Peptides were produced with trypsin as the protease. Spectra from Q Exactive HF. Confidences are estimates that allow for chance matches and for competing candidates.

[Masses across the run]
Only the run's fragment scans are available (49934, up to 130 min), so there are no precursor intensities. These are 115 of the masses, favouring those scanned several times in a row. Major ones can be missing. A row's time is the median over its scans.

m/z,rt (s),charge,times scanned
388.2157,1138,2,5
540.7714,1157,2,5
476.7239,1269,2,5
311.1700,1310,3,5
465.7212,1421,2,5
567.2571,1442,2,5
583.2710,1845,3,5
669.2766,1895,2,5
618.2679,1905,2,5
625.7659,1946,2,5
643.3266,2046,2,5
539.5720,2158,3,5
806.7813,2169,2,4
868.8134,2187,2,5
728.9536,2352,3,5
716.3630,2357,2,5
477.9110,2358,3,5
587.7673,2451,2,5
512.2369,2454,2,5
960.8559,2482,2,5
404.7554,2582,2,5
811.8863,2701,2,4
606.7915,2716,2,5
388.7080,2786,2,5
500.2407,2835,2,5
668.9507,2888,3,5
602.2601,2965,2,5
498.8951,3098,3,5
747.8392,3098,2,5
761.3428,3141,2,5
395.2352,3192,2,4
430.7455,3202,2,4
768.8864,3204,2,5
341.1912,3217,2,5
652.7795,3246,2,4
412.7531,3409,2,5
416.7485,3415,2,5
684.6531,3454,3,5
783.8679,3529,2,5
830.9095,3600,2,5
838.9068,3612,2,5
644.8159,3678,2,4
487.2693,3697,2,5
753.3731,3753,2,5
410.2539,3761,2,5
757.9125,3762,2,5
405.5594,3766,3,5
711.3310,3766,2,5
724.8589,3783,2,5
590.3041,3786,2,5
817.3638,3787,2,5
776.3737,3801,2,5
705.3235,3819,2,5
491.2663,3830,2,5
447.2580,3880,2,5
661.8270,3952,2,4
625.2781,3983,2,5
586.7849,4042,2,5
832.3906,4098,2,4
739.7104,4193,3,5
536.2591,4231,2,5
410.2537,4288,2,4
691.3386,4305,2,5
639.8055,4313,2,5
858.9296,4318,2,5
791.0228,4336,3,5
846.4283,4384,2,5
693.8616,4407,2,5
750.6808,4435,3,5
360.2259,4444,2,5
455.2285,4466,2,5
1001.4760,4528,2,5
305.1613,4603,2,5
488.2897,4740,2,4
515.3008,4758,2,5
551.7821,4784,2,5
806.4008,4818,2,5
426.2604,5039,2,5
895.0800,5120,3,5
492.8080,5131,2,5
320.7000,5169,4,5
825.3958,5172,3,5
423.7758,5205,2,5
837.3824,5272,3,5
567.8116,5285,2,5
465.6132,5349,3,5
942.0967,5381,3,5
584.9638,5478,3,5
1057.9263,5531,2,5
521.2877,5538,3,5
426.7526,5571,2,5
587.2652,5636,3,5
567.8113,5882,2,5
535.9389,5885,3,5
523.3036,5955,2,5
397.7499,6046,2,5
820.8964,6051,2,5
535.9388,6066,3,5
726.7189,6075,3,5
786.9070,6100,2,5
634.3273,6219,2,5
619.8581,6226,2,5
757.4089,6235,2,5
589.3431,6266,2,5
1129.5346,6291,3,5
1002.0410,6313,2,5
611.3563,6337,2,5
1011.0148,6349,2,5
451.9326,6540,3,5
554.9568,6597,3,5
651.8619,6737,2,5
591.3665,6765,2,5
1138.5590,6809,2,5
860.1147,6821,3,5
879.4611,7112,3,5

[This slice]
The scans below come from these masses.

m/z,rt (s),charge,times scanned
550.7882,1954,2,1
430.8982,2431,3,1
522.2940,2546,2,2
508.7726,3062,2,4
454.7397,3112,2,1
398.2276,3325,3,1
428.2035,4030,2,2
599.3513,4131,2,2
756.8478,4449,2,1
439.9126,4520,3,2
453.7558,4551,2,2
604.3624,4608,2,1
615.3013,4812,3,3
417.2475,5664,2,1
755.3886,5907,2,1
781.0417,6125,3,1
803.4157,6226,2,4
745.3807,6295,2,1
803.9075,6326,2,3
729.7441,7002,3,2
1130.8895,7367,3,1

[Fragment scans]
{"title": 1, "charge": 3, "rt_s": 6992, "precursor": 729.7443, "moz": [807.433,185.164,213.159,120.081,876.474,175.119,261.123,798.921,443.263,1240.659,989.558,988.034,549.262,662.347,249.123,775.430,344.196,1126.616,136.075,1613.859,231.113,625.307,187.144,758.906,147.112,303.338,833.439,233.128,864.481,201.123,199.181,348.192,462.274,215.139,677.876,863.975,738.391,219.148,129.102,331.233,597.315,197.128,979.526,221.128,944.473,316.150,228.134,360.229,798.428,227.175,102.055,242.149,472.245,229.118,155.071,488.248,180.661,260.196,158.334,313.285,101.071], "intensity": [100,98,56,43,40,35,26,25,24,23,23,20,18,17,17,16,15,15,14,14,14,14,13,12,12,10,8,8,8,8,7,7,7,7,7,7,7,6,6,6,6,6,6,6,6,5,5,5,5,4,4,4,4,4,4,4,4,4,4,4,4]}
Ions assigned: y1 (175.119); y5 (549.262); y6 (662.347); y7 (775.430); y8 (876.474); y9 (989.558); y10 (1126.616); y11 (1240.659); y13++ (758.906); y14 (1613.859); y14++ (807.433); y15++ (863.975); y17++ (988.034); b2 (213.159); b3 (360.229); y14-H2O++ (798.428); y14-NH3++ (798.921); y17-NH3++ (979.526); b4-H2O (443.263); a2 (185.164); internal TI-CO (187.144); internal TI-H2O (197.128); internal II-CO (199.181); internal TI (215.139); internal FT-CO (221.128); internal II (227.175); internal LN (228.134); internal FT-H2O (231.113); internal PY-CO (233.128); internal FT (249.123); internal PY (261.123); internal VFT (348.192); internal PYLN (488.248); internal PYLNH (625.307); internal PYLNHL (738.391); immonium F (120.081); immonium Y (136.075); y15++ M+1 (864.481)
Peptide call: IVFTIPYLNHLTIIGTTDR, 99%

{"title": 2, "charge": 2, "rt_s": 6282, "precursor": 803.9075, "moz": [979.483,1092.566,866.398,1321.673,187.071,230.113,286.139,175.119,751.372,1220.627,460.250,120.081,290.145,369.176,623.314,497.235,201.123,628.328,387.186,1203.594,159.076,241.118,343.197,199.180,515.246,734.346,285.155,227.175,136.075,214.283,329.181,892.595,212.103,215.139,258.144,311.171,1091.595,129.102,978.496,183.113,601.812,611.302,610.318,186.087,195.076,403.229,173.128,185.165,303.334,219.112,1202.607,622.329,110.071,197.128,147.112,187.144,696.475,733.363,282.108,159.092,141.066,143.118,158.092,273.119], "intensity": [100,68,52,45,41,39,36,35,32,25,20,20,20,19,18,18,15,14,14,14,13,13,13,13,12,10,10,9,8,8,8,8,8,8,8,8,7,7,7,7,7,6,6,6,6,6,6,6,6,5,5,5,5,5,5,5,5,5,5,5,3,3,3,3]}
Ions assigned: y1 (175.119); y2 (290.145); y3 (403.229); y4 (460.250); y5 (623.314); y6 (751.372); y7 (866.398); y8 (979.483); y9 (1092.566); y10 (1220.627); y11 (1321.673); b2 (187.071); b3 (286.139); b4 (387.186); b5 (515.246); b6 (628.328); y1-NH3 (158.092); y2-NH3 (273.119); y6-H2O (733.363); y6-NH3 (734.346); y10-H2O (1202.607); y10-NH3 (1203.594); y10-H2O++ (601.812); b4-H2O (369.176); b5-H2O (497.235); b6-H2O (610.318); b6-NH3 (611.302); a2 (159.076); a3 (258.144); internal VT-CO (173.128); internal VT-H2O (183.113); internal II-CO (199.180); internal VT (201.123); internal TQ-H2O (212.103); internal II (227.175); internal TQ (230.113); internal VTQ-H2O (311.171); internal VTQ (329.181); internal TQI (343.197); immonium Y (136.075)
Peptide call: N[Deamidated]AVTQIIDQYGIDR, 98%

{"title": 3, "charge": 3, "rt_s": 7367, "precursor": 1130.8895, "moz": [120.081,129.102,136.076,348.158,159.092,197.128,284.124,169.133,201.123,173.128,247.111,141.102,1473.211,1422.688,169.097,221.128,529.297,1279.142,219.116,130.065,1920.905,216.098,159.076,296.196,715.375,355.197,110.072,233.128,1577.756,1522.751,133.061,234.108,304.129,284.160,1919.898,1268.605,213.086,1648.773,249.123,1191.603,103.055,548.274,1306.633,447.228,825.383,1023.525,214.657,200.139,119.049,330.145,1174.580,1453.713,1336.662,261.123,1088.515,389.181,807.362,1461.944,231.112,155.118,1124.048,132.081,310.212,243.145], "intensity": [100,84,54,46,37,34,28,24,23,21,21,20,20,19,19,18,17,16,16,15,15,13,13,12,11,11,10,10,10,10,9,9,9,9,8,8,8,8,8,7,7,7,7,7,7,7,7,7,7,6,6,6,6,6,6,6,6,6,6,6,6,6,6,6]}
Ions assigned: y6 (715.375); y10 (1191.603); y11 (1306.633); y14 (1577.756); y15 (1648.773); y18 (1919.898); y25++ (1279.142); b2 (201.123); b3 (348.158); b4 (447.228); b5 (548.274); y1-H2O (129.102); y10-NH3 (1174.580); b3-CH4SO (284.160); b3-H2O (330.145); a2 (173.128); immonium Y (136.076); y18 M+1 (1920.905)
Peptide call: TVM[Oxidation]VTGDNPLTAAAIAAEAGVDDYLAEARPEDK, 90%

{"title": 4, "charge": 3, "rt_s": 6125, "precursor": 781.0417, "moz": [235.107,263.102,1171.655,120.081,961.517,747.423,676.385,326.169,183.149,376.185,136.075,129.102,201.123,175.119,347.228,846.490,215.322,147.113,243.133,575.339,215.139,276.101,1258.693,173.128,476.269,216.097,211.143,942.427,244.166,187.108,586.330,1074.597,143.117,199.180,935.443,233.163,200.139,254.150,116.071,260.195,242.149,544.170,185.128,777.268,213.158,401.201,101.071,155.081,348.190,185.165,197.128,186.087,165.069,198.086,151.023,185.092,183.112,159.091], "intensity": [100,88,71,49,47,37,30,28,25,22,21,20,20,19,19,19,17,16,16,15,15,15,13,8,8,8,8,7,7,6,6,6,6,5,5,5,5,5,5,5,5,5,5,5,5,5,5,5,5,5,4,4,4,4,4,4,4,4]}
Ions assigned: y1 (147.113); y2 (260.195); y3 (347.228); y4 (476.269); y5 (575.339); y6 (676.385); y7 (747.423); y8 (846.490); y9 (961.517); y10 (1074.597); y11 (1171.655); y11++ (586.330); y12 (1258.693); b2 (263.102); b3 (376.185); y1-H2O (129.102); a2 (235.107); a3 (348.190); internal TV-CO (173.128); internal TV-H2O (183.112); internal PI-CO (183.149); internal SP (185.092); internal QS-H2O (198.086); internal TV (201.123); internal PI (211.143); internal IE-CO (215.139); internal QS (216.097); internal IE (243.133); internal M[Oxidation]Q (276.101); internal PID (326.169); internal ATVE (401.201); immonium Q (101.071); immonium F (120.081)
Peptide call: DFIEDSTM[Oxidation]QSPIDVATVESLK, 99%

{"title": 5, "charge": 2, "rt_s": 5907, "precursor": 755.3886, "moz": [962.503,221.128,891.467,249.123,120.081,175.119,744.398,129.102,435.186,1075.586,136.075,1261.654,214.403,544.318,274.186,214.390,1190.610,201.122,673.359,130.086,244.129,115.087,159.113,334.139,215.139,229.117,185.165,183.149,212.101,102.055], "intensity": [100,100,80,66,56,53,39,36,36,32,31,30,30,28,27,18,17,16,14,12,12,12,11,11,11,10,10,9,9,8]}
Ions assigned: y1 (175.119); y2 (274.186); y5 (544.318); y6 (673.359); y7 (744.398); y8 (891.467); y9 (962.503); y10 (1075.586); y11 (1190.610); y12 (1261.654); b2 (249.123); b4 (435.186); a2 (221.128); internal DI-CO (201.122); internal DI (229.117); internal FAD (334.139); immonium E (102.055); immonium F (120.081)
Peptide call: TFADIAFAEGNVVR, 99%

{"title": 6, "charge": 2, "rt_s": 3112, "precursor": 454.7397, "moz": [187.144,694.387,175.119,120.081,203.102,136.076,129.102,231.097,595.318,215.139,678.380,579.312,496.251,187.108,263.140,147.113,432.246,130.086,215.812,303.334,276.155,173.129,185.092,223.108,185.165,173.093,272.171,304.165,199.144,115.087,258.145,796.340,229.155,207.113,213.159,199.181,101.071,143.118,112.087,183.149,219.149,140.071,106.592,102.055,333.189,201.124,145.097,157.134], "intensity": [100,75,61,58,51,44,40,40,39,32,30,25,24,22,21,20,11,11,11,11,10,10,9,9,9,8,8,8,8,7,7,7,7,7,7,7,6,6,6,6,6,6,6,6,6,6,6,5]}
Ions assigned: y1 (147.113); y2 (276.155); y4 (432.246); y5 (579.312); y6 (678.380); b2 (231.097); y1-H2O (129.102); y1-NH3 (130.086); y2-H2O (258.145); a2 (203.102); internal VFG (304.165); immonium E (102.055); immonium F (120.081)
Peptide call: TEVFGVEK, 90%

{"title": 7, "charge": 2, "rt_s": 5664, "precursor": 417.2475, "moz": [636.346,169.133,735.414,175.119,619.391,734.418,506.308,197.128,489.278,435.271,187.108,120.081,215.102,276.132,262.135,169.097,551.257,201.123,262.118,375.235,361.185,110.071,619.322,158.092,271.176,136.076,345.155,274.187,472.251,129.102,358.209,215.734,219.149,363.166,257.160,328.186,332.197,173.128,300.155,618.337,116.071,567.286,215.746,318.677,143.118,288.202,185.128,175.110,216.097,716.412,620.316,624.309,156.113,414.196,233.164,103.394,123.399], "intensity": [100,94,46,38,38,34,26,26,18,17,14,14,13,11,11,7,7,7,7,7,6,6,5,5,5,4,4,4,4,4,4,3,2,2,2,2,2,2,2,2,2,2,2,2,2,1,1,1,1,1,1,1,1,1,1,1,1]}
Ions assigned: y1 (175.119); y2 (288.202); y3 (435.271); y4 (506.308); y5 (619.391); y6 (734.418); b2 (215.102); b3 (328.186); y1-NH3 (158.092); y2-NH3 (271.176); y4-NH3 (489.278); y6-H2O (716.412); a2 (187.108); internal DLA (300.155); internal LAF (332.197); immonium F (120.081)
Peptide call: VDLAFLR, 95%

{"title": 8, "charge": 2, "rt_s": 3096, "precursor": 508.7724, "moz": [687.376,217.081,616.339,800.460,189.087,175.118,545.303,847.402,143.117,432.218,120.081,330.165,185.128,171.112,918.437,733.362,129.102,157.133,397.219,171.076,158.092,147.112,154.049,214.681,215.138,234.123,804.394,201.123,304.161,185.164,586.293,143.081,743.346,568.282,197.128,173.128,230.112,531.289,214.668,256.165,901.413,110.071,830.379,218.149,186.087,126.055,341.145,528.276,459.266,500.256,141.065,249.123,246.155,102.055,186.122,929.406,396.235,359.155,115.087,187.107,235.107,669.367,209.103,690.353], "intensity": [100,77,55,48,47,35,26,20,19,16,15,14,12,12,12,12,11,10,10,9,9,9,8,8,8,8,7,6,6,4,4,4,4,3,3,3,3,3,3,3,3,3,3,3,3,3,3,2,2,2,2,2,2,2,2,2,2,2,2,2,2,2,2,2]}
Ions assigned: y1 (175.118); y2 (304.161); y3 (432.218); y4 (545.303); y5 (616.339); y6 (687.376); y7 (800.460); b2 (217.081); b3 (330.165); y1-NH3 (158.092); y4-NH3 (528.276); y6-H2O (669.367); a2 (189.087); precursor-NH3++ (500.256); internal AA-CO (115.087); internal AA (143.081); internal IA-CO (157.133); internal IA (185.128); internal IAA (256.165); immonium E (102.055)
Peptide call: SEIAALQER, 99%

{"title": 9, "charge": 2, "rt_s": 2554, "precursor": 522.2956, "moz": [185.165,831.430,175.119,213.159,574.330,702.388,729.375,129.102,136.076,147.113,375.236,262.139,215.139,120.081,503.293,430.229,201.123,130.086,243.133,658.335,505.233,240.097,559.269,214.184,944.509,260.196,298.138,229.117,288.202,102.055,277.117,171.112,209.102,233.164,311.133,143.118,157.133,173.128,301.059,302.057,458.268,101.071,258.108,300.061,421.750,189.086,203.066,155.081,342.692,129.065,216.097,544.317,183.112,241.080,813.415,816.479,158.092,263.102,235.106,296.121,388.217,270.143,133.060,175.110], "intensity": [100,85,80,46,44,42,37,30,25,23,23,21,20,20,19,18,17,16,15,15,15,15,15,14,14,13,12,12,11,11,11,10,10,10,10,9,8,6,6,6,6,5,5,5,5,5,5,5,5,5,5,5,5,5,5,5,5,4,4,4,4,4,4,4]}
Ions assigned: y1 (175.119); y2 (288.202); y3 (375.236); y4 (503.293); y5 (574.330); y6 (702.388); y7 (831.430); y8 (944.509); b2 (213.159); y1-NH3 (158.092); y6-H2O++ (342.692); y7-H2O (813.415); a2 (185.165); internal SI-CO (173.128); internal SI-H2O (183.112); internal SI (201.123); internal LE-CO (215.139); internal QS (216.097); internal EQ-H2O (240.097); internal LE (243.133); internal EQ (258.108); immonium Q (101.071); immonium E (102.055)
Peptide call: VLEQAQSIR, 99%

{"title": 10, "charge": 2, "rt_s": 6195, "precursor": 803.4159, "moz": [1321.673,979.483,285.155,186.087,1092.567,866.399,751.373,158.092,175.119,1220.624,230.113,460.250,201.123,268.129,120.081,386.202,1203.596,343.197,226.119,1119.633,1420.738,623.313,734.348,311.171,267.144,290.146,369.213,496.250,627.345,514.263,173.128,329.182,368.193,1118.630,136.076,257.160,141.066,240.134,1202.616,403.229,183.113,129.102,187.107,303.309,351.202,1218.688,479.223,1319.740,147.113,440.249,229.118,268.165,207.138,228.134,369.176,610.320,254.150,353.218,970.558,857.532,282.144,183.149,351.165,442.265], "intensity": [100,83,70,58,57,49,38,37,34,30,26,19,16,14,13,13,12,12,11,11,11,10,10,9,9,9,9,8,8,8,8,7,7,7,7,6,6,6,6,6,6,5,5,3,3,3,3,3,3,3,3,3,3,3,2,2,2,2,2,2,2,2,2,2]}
Against scan 2, this peptide measures about 0.98 Da lighter. Shared peaks include that scan's y4, y5, y6, y7, y8, y9, y10 and y11. Shifted by that mass: scan 2's b2 to 186.087, b3 to 285.155, b4 to 386.202, b5 to 514.263, b6 to 627.345.
Ions assigned: y1 (175.119); y2 (290.146); y3 (403.229); y4 (460.250); y5 (623.313); y6 (751.373); y7 (866.399); y8 (979.483); y9 (1092.567); y10 (1220.624); y11 (1321.673); y12 (1420.738); b2 (186.087); b3 (285.155); b4 (386.202); b5 (514.263); b6 (627.345); b11 (1203.596); y6-NH3 (734.348); y10-H2O (1202.616); b3-H2O (267.144); b3-NH3 (268.129); b4-H2O (368.193); b4-NH3 (369.176); b5-H2O (496.250); b6-NH3 (610.320); a2 (158.092); a3 (257.160); internal VT-CO (173.128); internal VT-H2O (183.113); internal VT (201.123); internal ID (229.118); internal TQ (230.113); internal VTQ-H2O (311.171); internal VTQ (329.182); internal TQI (343.197); internal VTQI (442.265); immonium Y (136.076)
Peptide call: NAVTQIIDQYGIDR, 99%

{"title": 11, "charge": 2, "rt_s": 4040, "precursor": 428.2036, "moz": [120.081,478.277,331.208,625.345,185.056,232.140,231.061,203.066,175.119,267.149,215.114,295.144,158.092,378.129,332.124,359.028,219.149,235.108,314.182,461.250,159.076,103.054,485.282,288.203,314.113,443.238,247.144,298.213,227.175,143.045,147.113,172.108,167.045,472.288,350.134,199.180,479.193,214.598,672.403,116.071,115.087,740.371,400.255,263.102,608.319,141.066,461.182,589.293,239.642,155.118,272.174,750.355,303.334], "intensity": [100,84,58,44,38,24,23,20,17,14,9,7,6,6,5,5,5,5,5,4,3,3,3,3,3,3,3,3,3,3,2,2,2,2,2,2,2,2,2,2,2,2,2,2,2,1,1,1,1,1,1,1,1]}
Ions assigned: y1 (175.119); y2 (232.140); y3 (331.208); y4 (478.277); y4++ (239.642); y5 (625.345); y6 (740.371); b2 (231.061); b3 (378.129); y1-NH3 (158.092); y2-NH3 (215.114); y3-NH3 (314.182); y4-NH3 (461.250); y5-NH3 (608.319); a2 (203.066); a3 (350.134); internal FV-CO (219.149); internal DF-CO (235.108); internal FV (247.144); internal DF (263.102); internal FF-CO (267.149); internal FF (295.144); immonium F (120.081)
Peptide call: DDFFVGR, 99%

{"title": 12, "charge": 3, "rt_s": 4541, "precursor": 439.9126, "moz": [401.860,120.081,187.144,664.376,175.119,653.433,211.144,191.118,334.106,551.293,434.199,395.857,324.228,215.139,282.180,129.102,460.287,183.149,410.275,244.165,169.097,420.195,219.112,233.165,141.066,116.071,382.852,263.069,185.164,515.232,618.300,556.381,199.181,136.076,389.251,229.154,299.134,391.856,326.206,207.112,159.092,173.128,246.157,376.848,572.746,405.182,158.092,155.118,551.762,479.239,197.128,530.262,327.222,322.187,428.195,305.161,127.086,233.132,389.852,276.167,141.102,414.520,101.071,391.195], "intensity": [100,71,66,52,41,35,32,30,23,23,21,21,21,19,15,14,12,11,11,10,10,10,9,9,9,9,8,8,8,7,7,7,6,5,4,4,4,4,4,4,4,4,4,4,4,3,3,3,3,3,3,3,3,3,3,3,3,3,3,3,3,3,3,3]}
Ions assigned: y2 (244.165); y5 (556.381); y6 (653.433); y6++ (327.222); b2 (219.112); y1-H2O (129.102); a2 (191.118); internal IPA (282.180); internal ADM[Oxidation] (334.106); internal PAIK (410.275); immonium F (120.081)
Peptide call: AFADM[Oxidation]IPAIKPK, 90%

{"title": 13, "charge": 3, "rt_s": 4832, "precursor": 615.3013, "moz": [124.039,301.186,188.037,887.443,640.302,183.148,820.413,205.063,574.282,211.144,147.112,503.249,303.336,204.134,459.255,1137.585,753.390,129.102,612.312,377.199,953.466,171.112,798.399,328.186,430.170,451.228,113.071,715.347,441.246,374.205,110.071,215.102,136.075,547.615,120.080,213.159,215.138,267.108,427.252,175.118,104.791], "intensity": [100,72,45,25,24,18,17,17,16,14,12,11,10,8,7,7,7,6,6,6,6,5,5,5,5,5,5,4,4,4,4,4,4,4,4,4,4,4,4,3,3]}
Ions assigned: y1 (147.112); y2 (204.134); y3 (301.186); y5 (459.255); y6 (574.282); y9 (887.443); y11 (1137.585); y13++ (715.347); y15++ (820.413); b2 (205.063); y1-H2O (129.102); y5-H2O (441.246); y8-H2O (798.399); internal PLY (374.205); internal IAEL (427.252); internal YEH (430.170); internal EHIA (451.228); internal PLYE (503.249); internal PLYEH (640.302); internal PLYEHI (753.390); immonium H (110.071); immonium Y (136.075)
Peptide call: GM[Oxidation]PLYEHIAELN[Deamidated]GTPGK, 99%

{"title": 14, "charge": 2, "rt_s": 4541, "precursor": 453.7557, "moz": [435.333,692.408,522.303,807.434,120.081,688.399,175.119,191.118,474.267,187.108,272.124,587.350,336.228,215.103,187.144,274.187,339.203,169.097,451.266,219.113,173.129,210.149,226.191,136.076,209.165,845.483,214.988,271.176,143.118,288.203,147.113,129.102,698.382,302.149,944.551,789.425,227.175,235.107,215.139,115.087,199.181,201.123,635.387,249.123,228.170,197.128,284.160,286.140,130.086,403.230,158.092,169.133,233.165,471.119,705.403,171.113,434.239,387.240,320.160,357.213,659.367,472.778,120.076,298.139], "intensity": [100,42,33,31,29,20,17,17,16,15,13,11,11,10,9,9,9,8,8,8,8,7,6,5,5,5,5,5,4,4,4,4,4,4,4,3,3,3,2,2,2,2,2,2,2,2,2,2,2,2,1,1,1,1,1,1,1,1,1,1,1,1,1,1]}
Ions assigned: y1 (175.119); y2 (288.203); y3 (451.266); y4 (522.303); y5 (635.387); y6 (692.408); y7 (807.434); b2 (215.103); b3 (272.124); y1-NH3 (158.092); y2-NH3 (271.176); y3-NH3 (434.239); y7-H2O (789.425); a2 (187.108); internal DGL (286.140); immonium Y (136.076)
Peptide call: VDGLAYLR, 99%

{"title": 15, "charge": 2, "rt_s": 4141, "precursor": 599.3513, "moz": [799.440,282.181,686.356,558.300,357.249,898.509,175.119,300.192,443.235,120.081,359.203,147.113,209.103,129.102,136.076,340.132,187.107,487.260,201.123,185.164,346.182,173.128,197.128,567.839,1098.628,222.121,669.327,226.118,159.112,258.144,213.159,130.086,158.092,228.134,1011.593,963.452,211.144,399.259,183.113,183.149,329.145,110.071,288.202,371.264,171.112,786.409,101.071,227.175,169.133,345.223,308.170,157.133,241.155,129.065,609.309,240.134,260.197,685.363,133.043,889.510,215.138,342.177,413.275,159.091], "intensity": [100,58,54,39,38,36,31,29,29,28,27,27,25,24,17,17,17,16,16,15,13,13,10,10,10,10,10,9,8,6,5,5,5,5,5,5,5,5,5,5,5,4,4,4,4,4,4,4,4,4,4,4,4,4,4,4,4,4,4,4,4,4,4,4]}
Ions assigned: y1 (175.119); y3 (359.203); y4 (487.260); y5 (558.300); y6 (686.356); y7 (799.440); y8 (898.509); y9 (1011.593); y10 (1098.628); b2 (187.107); b3 (300.192); b4 (399.259); y1-NH3 (158.092); y3-NH3 (342.177); y6-NH3 (669.327); b3-H2O (282.181); a2 (159.112); a4 (371.264); internal SL-CO (173.128); internal SL-H2O (183.113); internal LV-CO (185.164); internal SL (201.123); internal LV (213.159); internal QP (226.118); internal SLVL (413.275); immonium Q (101.071)
Peptide call: VSLVLQAQPSR, 99%

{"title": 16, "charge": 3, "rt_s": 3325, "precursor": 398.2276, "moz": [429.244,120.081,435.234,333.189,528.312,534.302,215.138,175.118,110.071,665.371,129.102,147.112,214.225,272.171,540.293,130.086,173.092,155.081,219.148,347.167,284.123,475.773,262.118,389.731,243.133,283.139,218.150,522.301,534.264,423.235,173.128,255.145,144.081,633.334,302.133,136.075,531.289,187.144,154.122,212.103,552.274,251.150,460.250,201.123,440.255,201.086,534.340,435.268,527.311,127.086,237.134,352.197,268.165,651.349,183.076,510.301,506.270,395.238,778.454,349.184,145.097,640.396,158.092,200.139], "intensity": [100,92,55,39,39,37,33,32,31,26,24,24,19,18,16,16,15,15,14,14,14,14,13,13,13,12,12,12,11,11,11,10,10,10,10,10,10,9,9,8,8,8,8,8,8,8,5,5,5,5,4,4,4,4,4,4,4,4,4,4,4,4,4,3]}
Ions assigned: y1 (147.112); y2 (218.150); y4 (429.244); y7 (778.454); y7++ (389.731); y8++ (440.255); y9++ (475.773); y10++ (540.293); b2 (243.133); y1-H2O (129.102); y1-NH3 (130.086); y2-H2O (200.139); y2-NH3 (201.123); y10-H2O++ (531.289); a2 (215.138); internal AT-CO (145.097); internal AT-H2O (155.081); internal AT (173.092); internal EA-H2O (183.076); internal EA (201.086); internal PN (212.103); internal HV (237.134); internal LH (251.150); internal PNA (283.139); internal EAT-H2O (284.123); internal EAT (302.133); internal TLH (352.197); internal ATLH (423.235); immonium H (110.071)
Peptide call: IEATLHVPNAK, 99%

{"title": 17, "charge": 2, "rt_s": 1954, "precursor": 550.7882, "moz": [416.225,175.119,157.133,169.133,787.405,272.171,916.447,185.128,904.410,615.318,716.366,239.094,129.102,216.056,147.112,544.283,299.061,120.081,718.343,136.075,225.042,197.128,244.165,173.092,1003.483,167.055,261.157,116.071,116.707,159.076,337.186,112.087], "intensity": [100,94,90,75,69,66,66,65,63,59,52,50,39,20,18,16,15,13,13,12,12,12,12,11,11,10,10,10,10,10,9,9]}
Ions assigned: y1 (175.119); y4 (416.225); y5 (544.283); y6 (615.318); y7 (716.366); y8 (787.405); y9 (916.447); b2 (185.128); a2 (157.133); internal AT (173.092); immonium R-NH3 (112.087)
Peptide call: ALEATAQPSGR, 99%

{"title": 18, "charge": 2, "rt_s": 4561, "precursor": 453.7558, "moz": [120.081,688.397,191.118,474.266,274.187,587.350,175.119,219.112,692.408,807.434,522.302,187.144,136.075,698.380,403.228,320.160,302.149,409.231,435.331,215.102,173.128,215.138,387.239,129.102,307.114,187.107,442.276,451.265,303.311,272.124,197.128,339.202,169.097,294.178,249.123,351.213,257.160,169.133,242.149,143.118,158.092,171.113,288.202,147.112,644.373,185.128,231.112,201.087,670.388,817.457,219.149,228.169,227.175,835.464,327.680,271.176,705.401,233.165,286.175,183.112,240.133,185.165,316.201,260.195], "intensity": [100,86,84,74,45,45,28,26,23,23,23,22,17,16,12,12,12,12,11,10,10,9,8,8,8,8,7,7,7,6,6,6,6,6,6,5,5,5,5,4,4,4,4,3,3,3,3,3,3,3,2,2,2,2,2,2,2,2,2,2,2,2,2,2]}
The same precursor as scan 14 and at about the same time. The peaks in common include scan 14's b2, b3, y1, y2, y3, y4, y6 and y7.
Ions assigned: y1 (175.119); y2 (288.202); y3 (451.265); y4 (522.302); y6 (692.408); y7 (807.434); b2 (215.102); b3 (272.124); y1-NH3 (158.092); y2-NH3 (271.176); a2 (187.107); immonium Y (136.075)
Peptide call: VDGLAYLR, 99%

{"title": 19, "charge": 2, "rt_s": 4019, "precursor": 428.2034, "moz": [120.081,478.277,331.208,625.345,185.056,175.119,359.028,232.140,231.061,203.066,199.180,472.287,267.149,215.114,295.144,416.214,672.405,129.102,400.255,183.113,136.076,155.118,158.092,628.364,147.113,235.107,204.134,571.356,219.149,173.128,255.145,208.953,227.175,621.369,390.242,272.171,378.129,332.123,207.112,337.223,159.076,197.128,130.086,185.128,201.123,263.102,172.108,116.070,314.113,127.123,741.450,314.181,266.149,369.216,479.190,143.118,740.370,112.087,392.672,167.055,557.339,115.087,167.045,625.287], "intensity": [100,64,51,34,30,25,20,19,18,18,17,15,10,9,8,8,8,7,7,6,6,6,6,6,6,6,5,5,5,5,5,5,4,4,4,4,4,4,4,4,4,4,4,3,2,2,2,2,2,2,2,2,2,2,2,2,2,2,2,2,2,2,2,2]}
Same precursor as scan 11 and at about the same time. The peaks in common include scan 11's b2, b3, y1, y2, y3, y4, y5 and y6.
Ions assigned: y1 (175.119); y2 (232.140); y3 (331.208); y4 (478.277); y5 (625.345); y6 (740.370); b2 (231.061); b3 (378.129); y1-NH3 (158.092); y2-NH3 (215.114); y3-NH3 (314.181); a2 (203.066); internal DF-CO (235.107); internal DF (263.102); internal FF-CO (267.149); internal FF (295.144); immonium R-NH3 (112.087); immonium F (120.081)
Peptide call: DDFFVGR, 99%

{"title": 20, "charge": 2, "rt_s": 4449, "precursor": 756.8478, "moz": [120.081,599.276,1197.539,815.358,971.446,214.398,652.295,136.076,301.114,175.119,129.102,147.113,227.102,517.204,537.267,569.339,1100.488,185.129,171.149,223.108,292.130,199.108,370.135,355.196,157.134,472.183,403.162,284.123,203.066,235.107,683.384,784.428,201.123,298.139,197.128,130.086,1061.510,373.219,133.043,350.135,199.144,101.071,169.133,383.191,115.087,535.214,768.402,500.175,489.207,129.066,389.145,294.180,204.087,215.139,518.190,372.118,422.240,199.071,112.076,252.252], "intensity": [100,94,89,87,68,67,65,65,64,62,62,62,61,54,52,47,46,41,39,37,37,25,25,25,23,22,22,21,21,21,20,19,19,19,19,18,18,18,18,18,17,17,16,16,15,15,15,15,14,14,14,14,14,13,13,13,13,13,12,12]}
Ions assigned: y1 (147.113); y2 (294.180); y3 (422.240); y4 (537.267); y5 (652.295); y6 (815.358); y8 (971.446); y9 (1100.488); y10 (1197.539); b2 (203.066); y1-H2O (129.102); y1-NH3 (130.086); b3-H2O (298.139); internal PE-CO (199.108); internal SL (201.123); internal PE (227.102); internal PEG (284.123); internal PEGV (383.191); immonium Q (101.071); immonium F (120.081); immonium Y (136.076)
Peptide call: DSLPEGVYN[Deamidated]DQFK, 99%

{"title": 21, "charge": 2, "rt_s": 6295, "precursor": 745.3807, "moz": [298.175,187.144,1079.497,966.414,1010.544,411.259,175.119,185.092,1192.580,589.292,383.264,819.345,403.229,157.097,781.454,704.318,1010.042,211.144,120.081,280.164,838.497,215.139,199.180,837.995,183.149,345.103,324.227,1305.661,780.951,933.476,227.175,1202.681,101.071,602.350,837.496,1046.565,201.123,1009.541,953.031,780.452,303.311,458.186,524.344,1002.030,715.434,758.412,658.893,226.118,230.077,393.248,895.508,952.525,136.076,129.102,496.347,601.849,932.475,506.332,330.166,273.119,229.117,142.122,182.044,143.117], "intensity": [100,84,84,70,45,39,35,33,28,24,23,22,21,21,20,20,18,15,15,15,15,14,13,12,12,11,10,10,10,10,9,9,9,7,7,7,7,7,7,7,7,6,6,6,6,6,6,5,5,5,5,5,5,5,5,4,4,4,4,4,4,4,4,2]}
Ions assigned: y1 (175.119); y3 (403.229); y5 (589.292); y6 (704.318); y9 (1079.497); y10 (1192.580); y11 (1305.661); b2 (185.092); b3 (298.175); b4 (411.259); y2-NH3 (273.119); b3-H2O (280.164); b4-H2O (393.248); a2 (157.097); a4 (383.264); internal PL-CO (183.149); internal LI-CO (199.180); internal DL-CO (201.123); internal PL (211.144); internal LI (227.175); internal DL (229.117); internal PLI (324.227); immonium F (120.081)
Peptide call: SPLIVFEDADLDR, 99%

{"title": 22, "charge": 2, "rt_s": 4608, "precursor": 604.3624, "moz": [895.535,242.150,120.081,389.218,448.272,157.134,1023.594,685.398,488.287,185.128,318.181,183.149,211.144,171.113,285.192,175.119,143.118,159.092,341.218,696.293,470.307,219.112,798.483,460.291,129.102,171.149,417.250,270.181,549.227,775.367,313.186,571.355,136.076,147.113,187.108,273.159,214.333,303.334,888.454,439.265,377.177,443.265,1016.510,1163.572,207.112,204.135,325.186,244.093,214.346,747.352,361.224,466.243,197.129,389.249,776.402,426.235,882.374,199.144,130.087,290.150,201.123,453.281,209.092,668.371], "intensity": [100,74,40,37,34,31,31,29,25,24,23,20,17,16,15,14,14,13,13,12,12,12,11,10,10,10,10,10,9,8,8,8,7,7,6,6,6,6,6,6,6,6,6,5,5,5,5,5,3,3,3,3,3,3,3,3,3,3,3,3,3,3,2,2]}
Ions assigned: y1 (175.119); y4 (470.307); y5 (571.355); y6 (685.398); y7 (798.483); y8 (895.535); y8++ (448.272); y10 (1023.594); b2 (185.128); b3 (242.150); b4 (313.186); y4-NH3 (453.281); y6-NH3 (668.371); y8-H2O++ (439.265); a2 (157.134); a4 (285.192); internal LG-CO (143.118); internal LG (171.113); internal VV-CO (171.149); internal PL-CO (183.149); internal PV (197.129); internal VV (199.144); internal PL (211.144); internal PLN (325.186); internal PLNT (426.235)
Peptide call: ALGAPLNTPVVR, 99%

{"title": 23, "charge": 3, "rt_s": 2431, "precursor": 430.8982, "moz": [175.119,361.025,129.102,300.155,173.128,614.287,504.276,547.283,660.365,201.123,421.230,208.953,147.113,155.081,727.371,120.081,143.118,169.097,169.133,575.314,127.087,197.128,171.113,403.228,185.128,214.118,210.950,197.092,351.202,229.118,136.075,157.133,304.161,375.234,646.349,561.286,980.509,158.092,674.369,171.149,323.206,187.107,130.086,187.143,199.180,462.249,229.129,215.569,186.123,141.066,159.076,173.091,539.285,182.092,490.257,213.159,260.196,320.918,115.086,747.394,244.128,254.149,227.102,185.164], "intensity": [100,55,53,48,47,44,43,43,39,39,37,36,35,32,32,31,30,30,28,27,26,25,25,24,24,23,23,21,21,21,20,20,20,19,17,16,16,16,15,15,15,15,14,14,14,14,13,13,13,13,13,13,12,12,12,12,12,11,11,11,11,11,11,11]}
Ions assigned: y1 (147.113); y5 (614.287); y6 (727.371); y8++ (462.249); y9 (980.509); y10++ (539.285); b2 (214.118); y1-H2O (129.102); y1-NH3 (130.086); b2-NH3 (197.092); b6-NH3 (547.283); b7-NH3 (660.365); a2 (186.123)
Peptide call: VNPGPVITDNHK, 99%

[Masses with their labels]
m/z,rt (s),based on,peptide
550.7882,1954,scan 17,ALEATAQPSGR
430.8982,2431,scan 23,VNPGPVITDNHK
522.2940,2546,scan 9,VLEQAQSIR
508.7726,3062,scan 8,SEIAALQER
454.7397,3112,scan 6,TEVFGVEK
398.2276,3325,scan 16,IEATLHVPNAK
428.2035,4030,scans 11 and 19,DDFFVGR
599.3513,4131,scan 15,VSLVLQAQPSR
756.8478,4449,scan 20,DSLPEGVYN[Deamidated]DQFK
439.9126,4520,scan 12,AFADM[Oxidation]IPAIKPK
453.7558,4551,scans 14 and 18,VDGLAYLR
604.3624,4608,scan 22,ALGAPLNTPVVR
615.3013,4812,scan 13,GM[Oxidation]PLYEHIAELN[Deamidated]GTPGK
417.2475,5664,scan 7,VDLAFLR
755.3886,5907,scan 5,TFADIAFAEGNVVR
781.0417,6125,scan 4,DFIEDSTM[Oxidation]QSPIDVATVESLK
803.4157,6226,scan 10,NAVTQIIDQYGIDR
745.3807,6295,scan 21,SPLIVFEDADLDR
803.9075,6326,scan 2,N[Deamidated]AVTQIIDQYGIDR
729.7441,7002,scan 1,IVFTIPYLNHLTIIGTTDR
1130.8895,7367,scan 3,TVM[Oxidation]VTGDNPLTAAAIAAEAGVDDYLAEARPEDK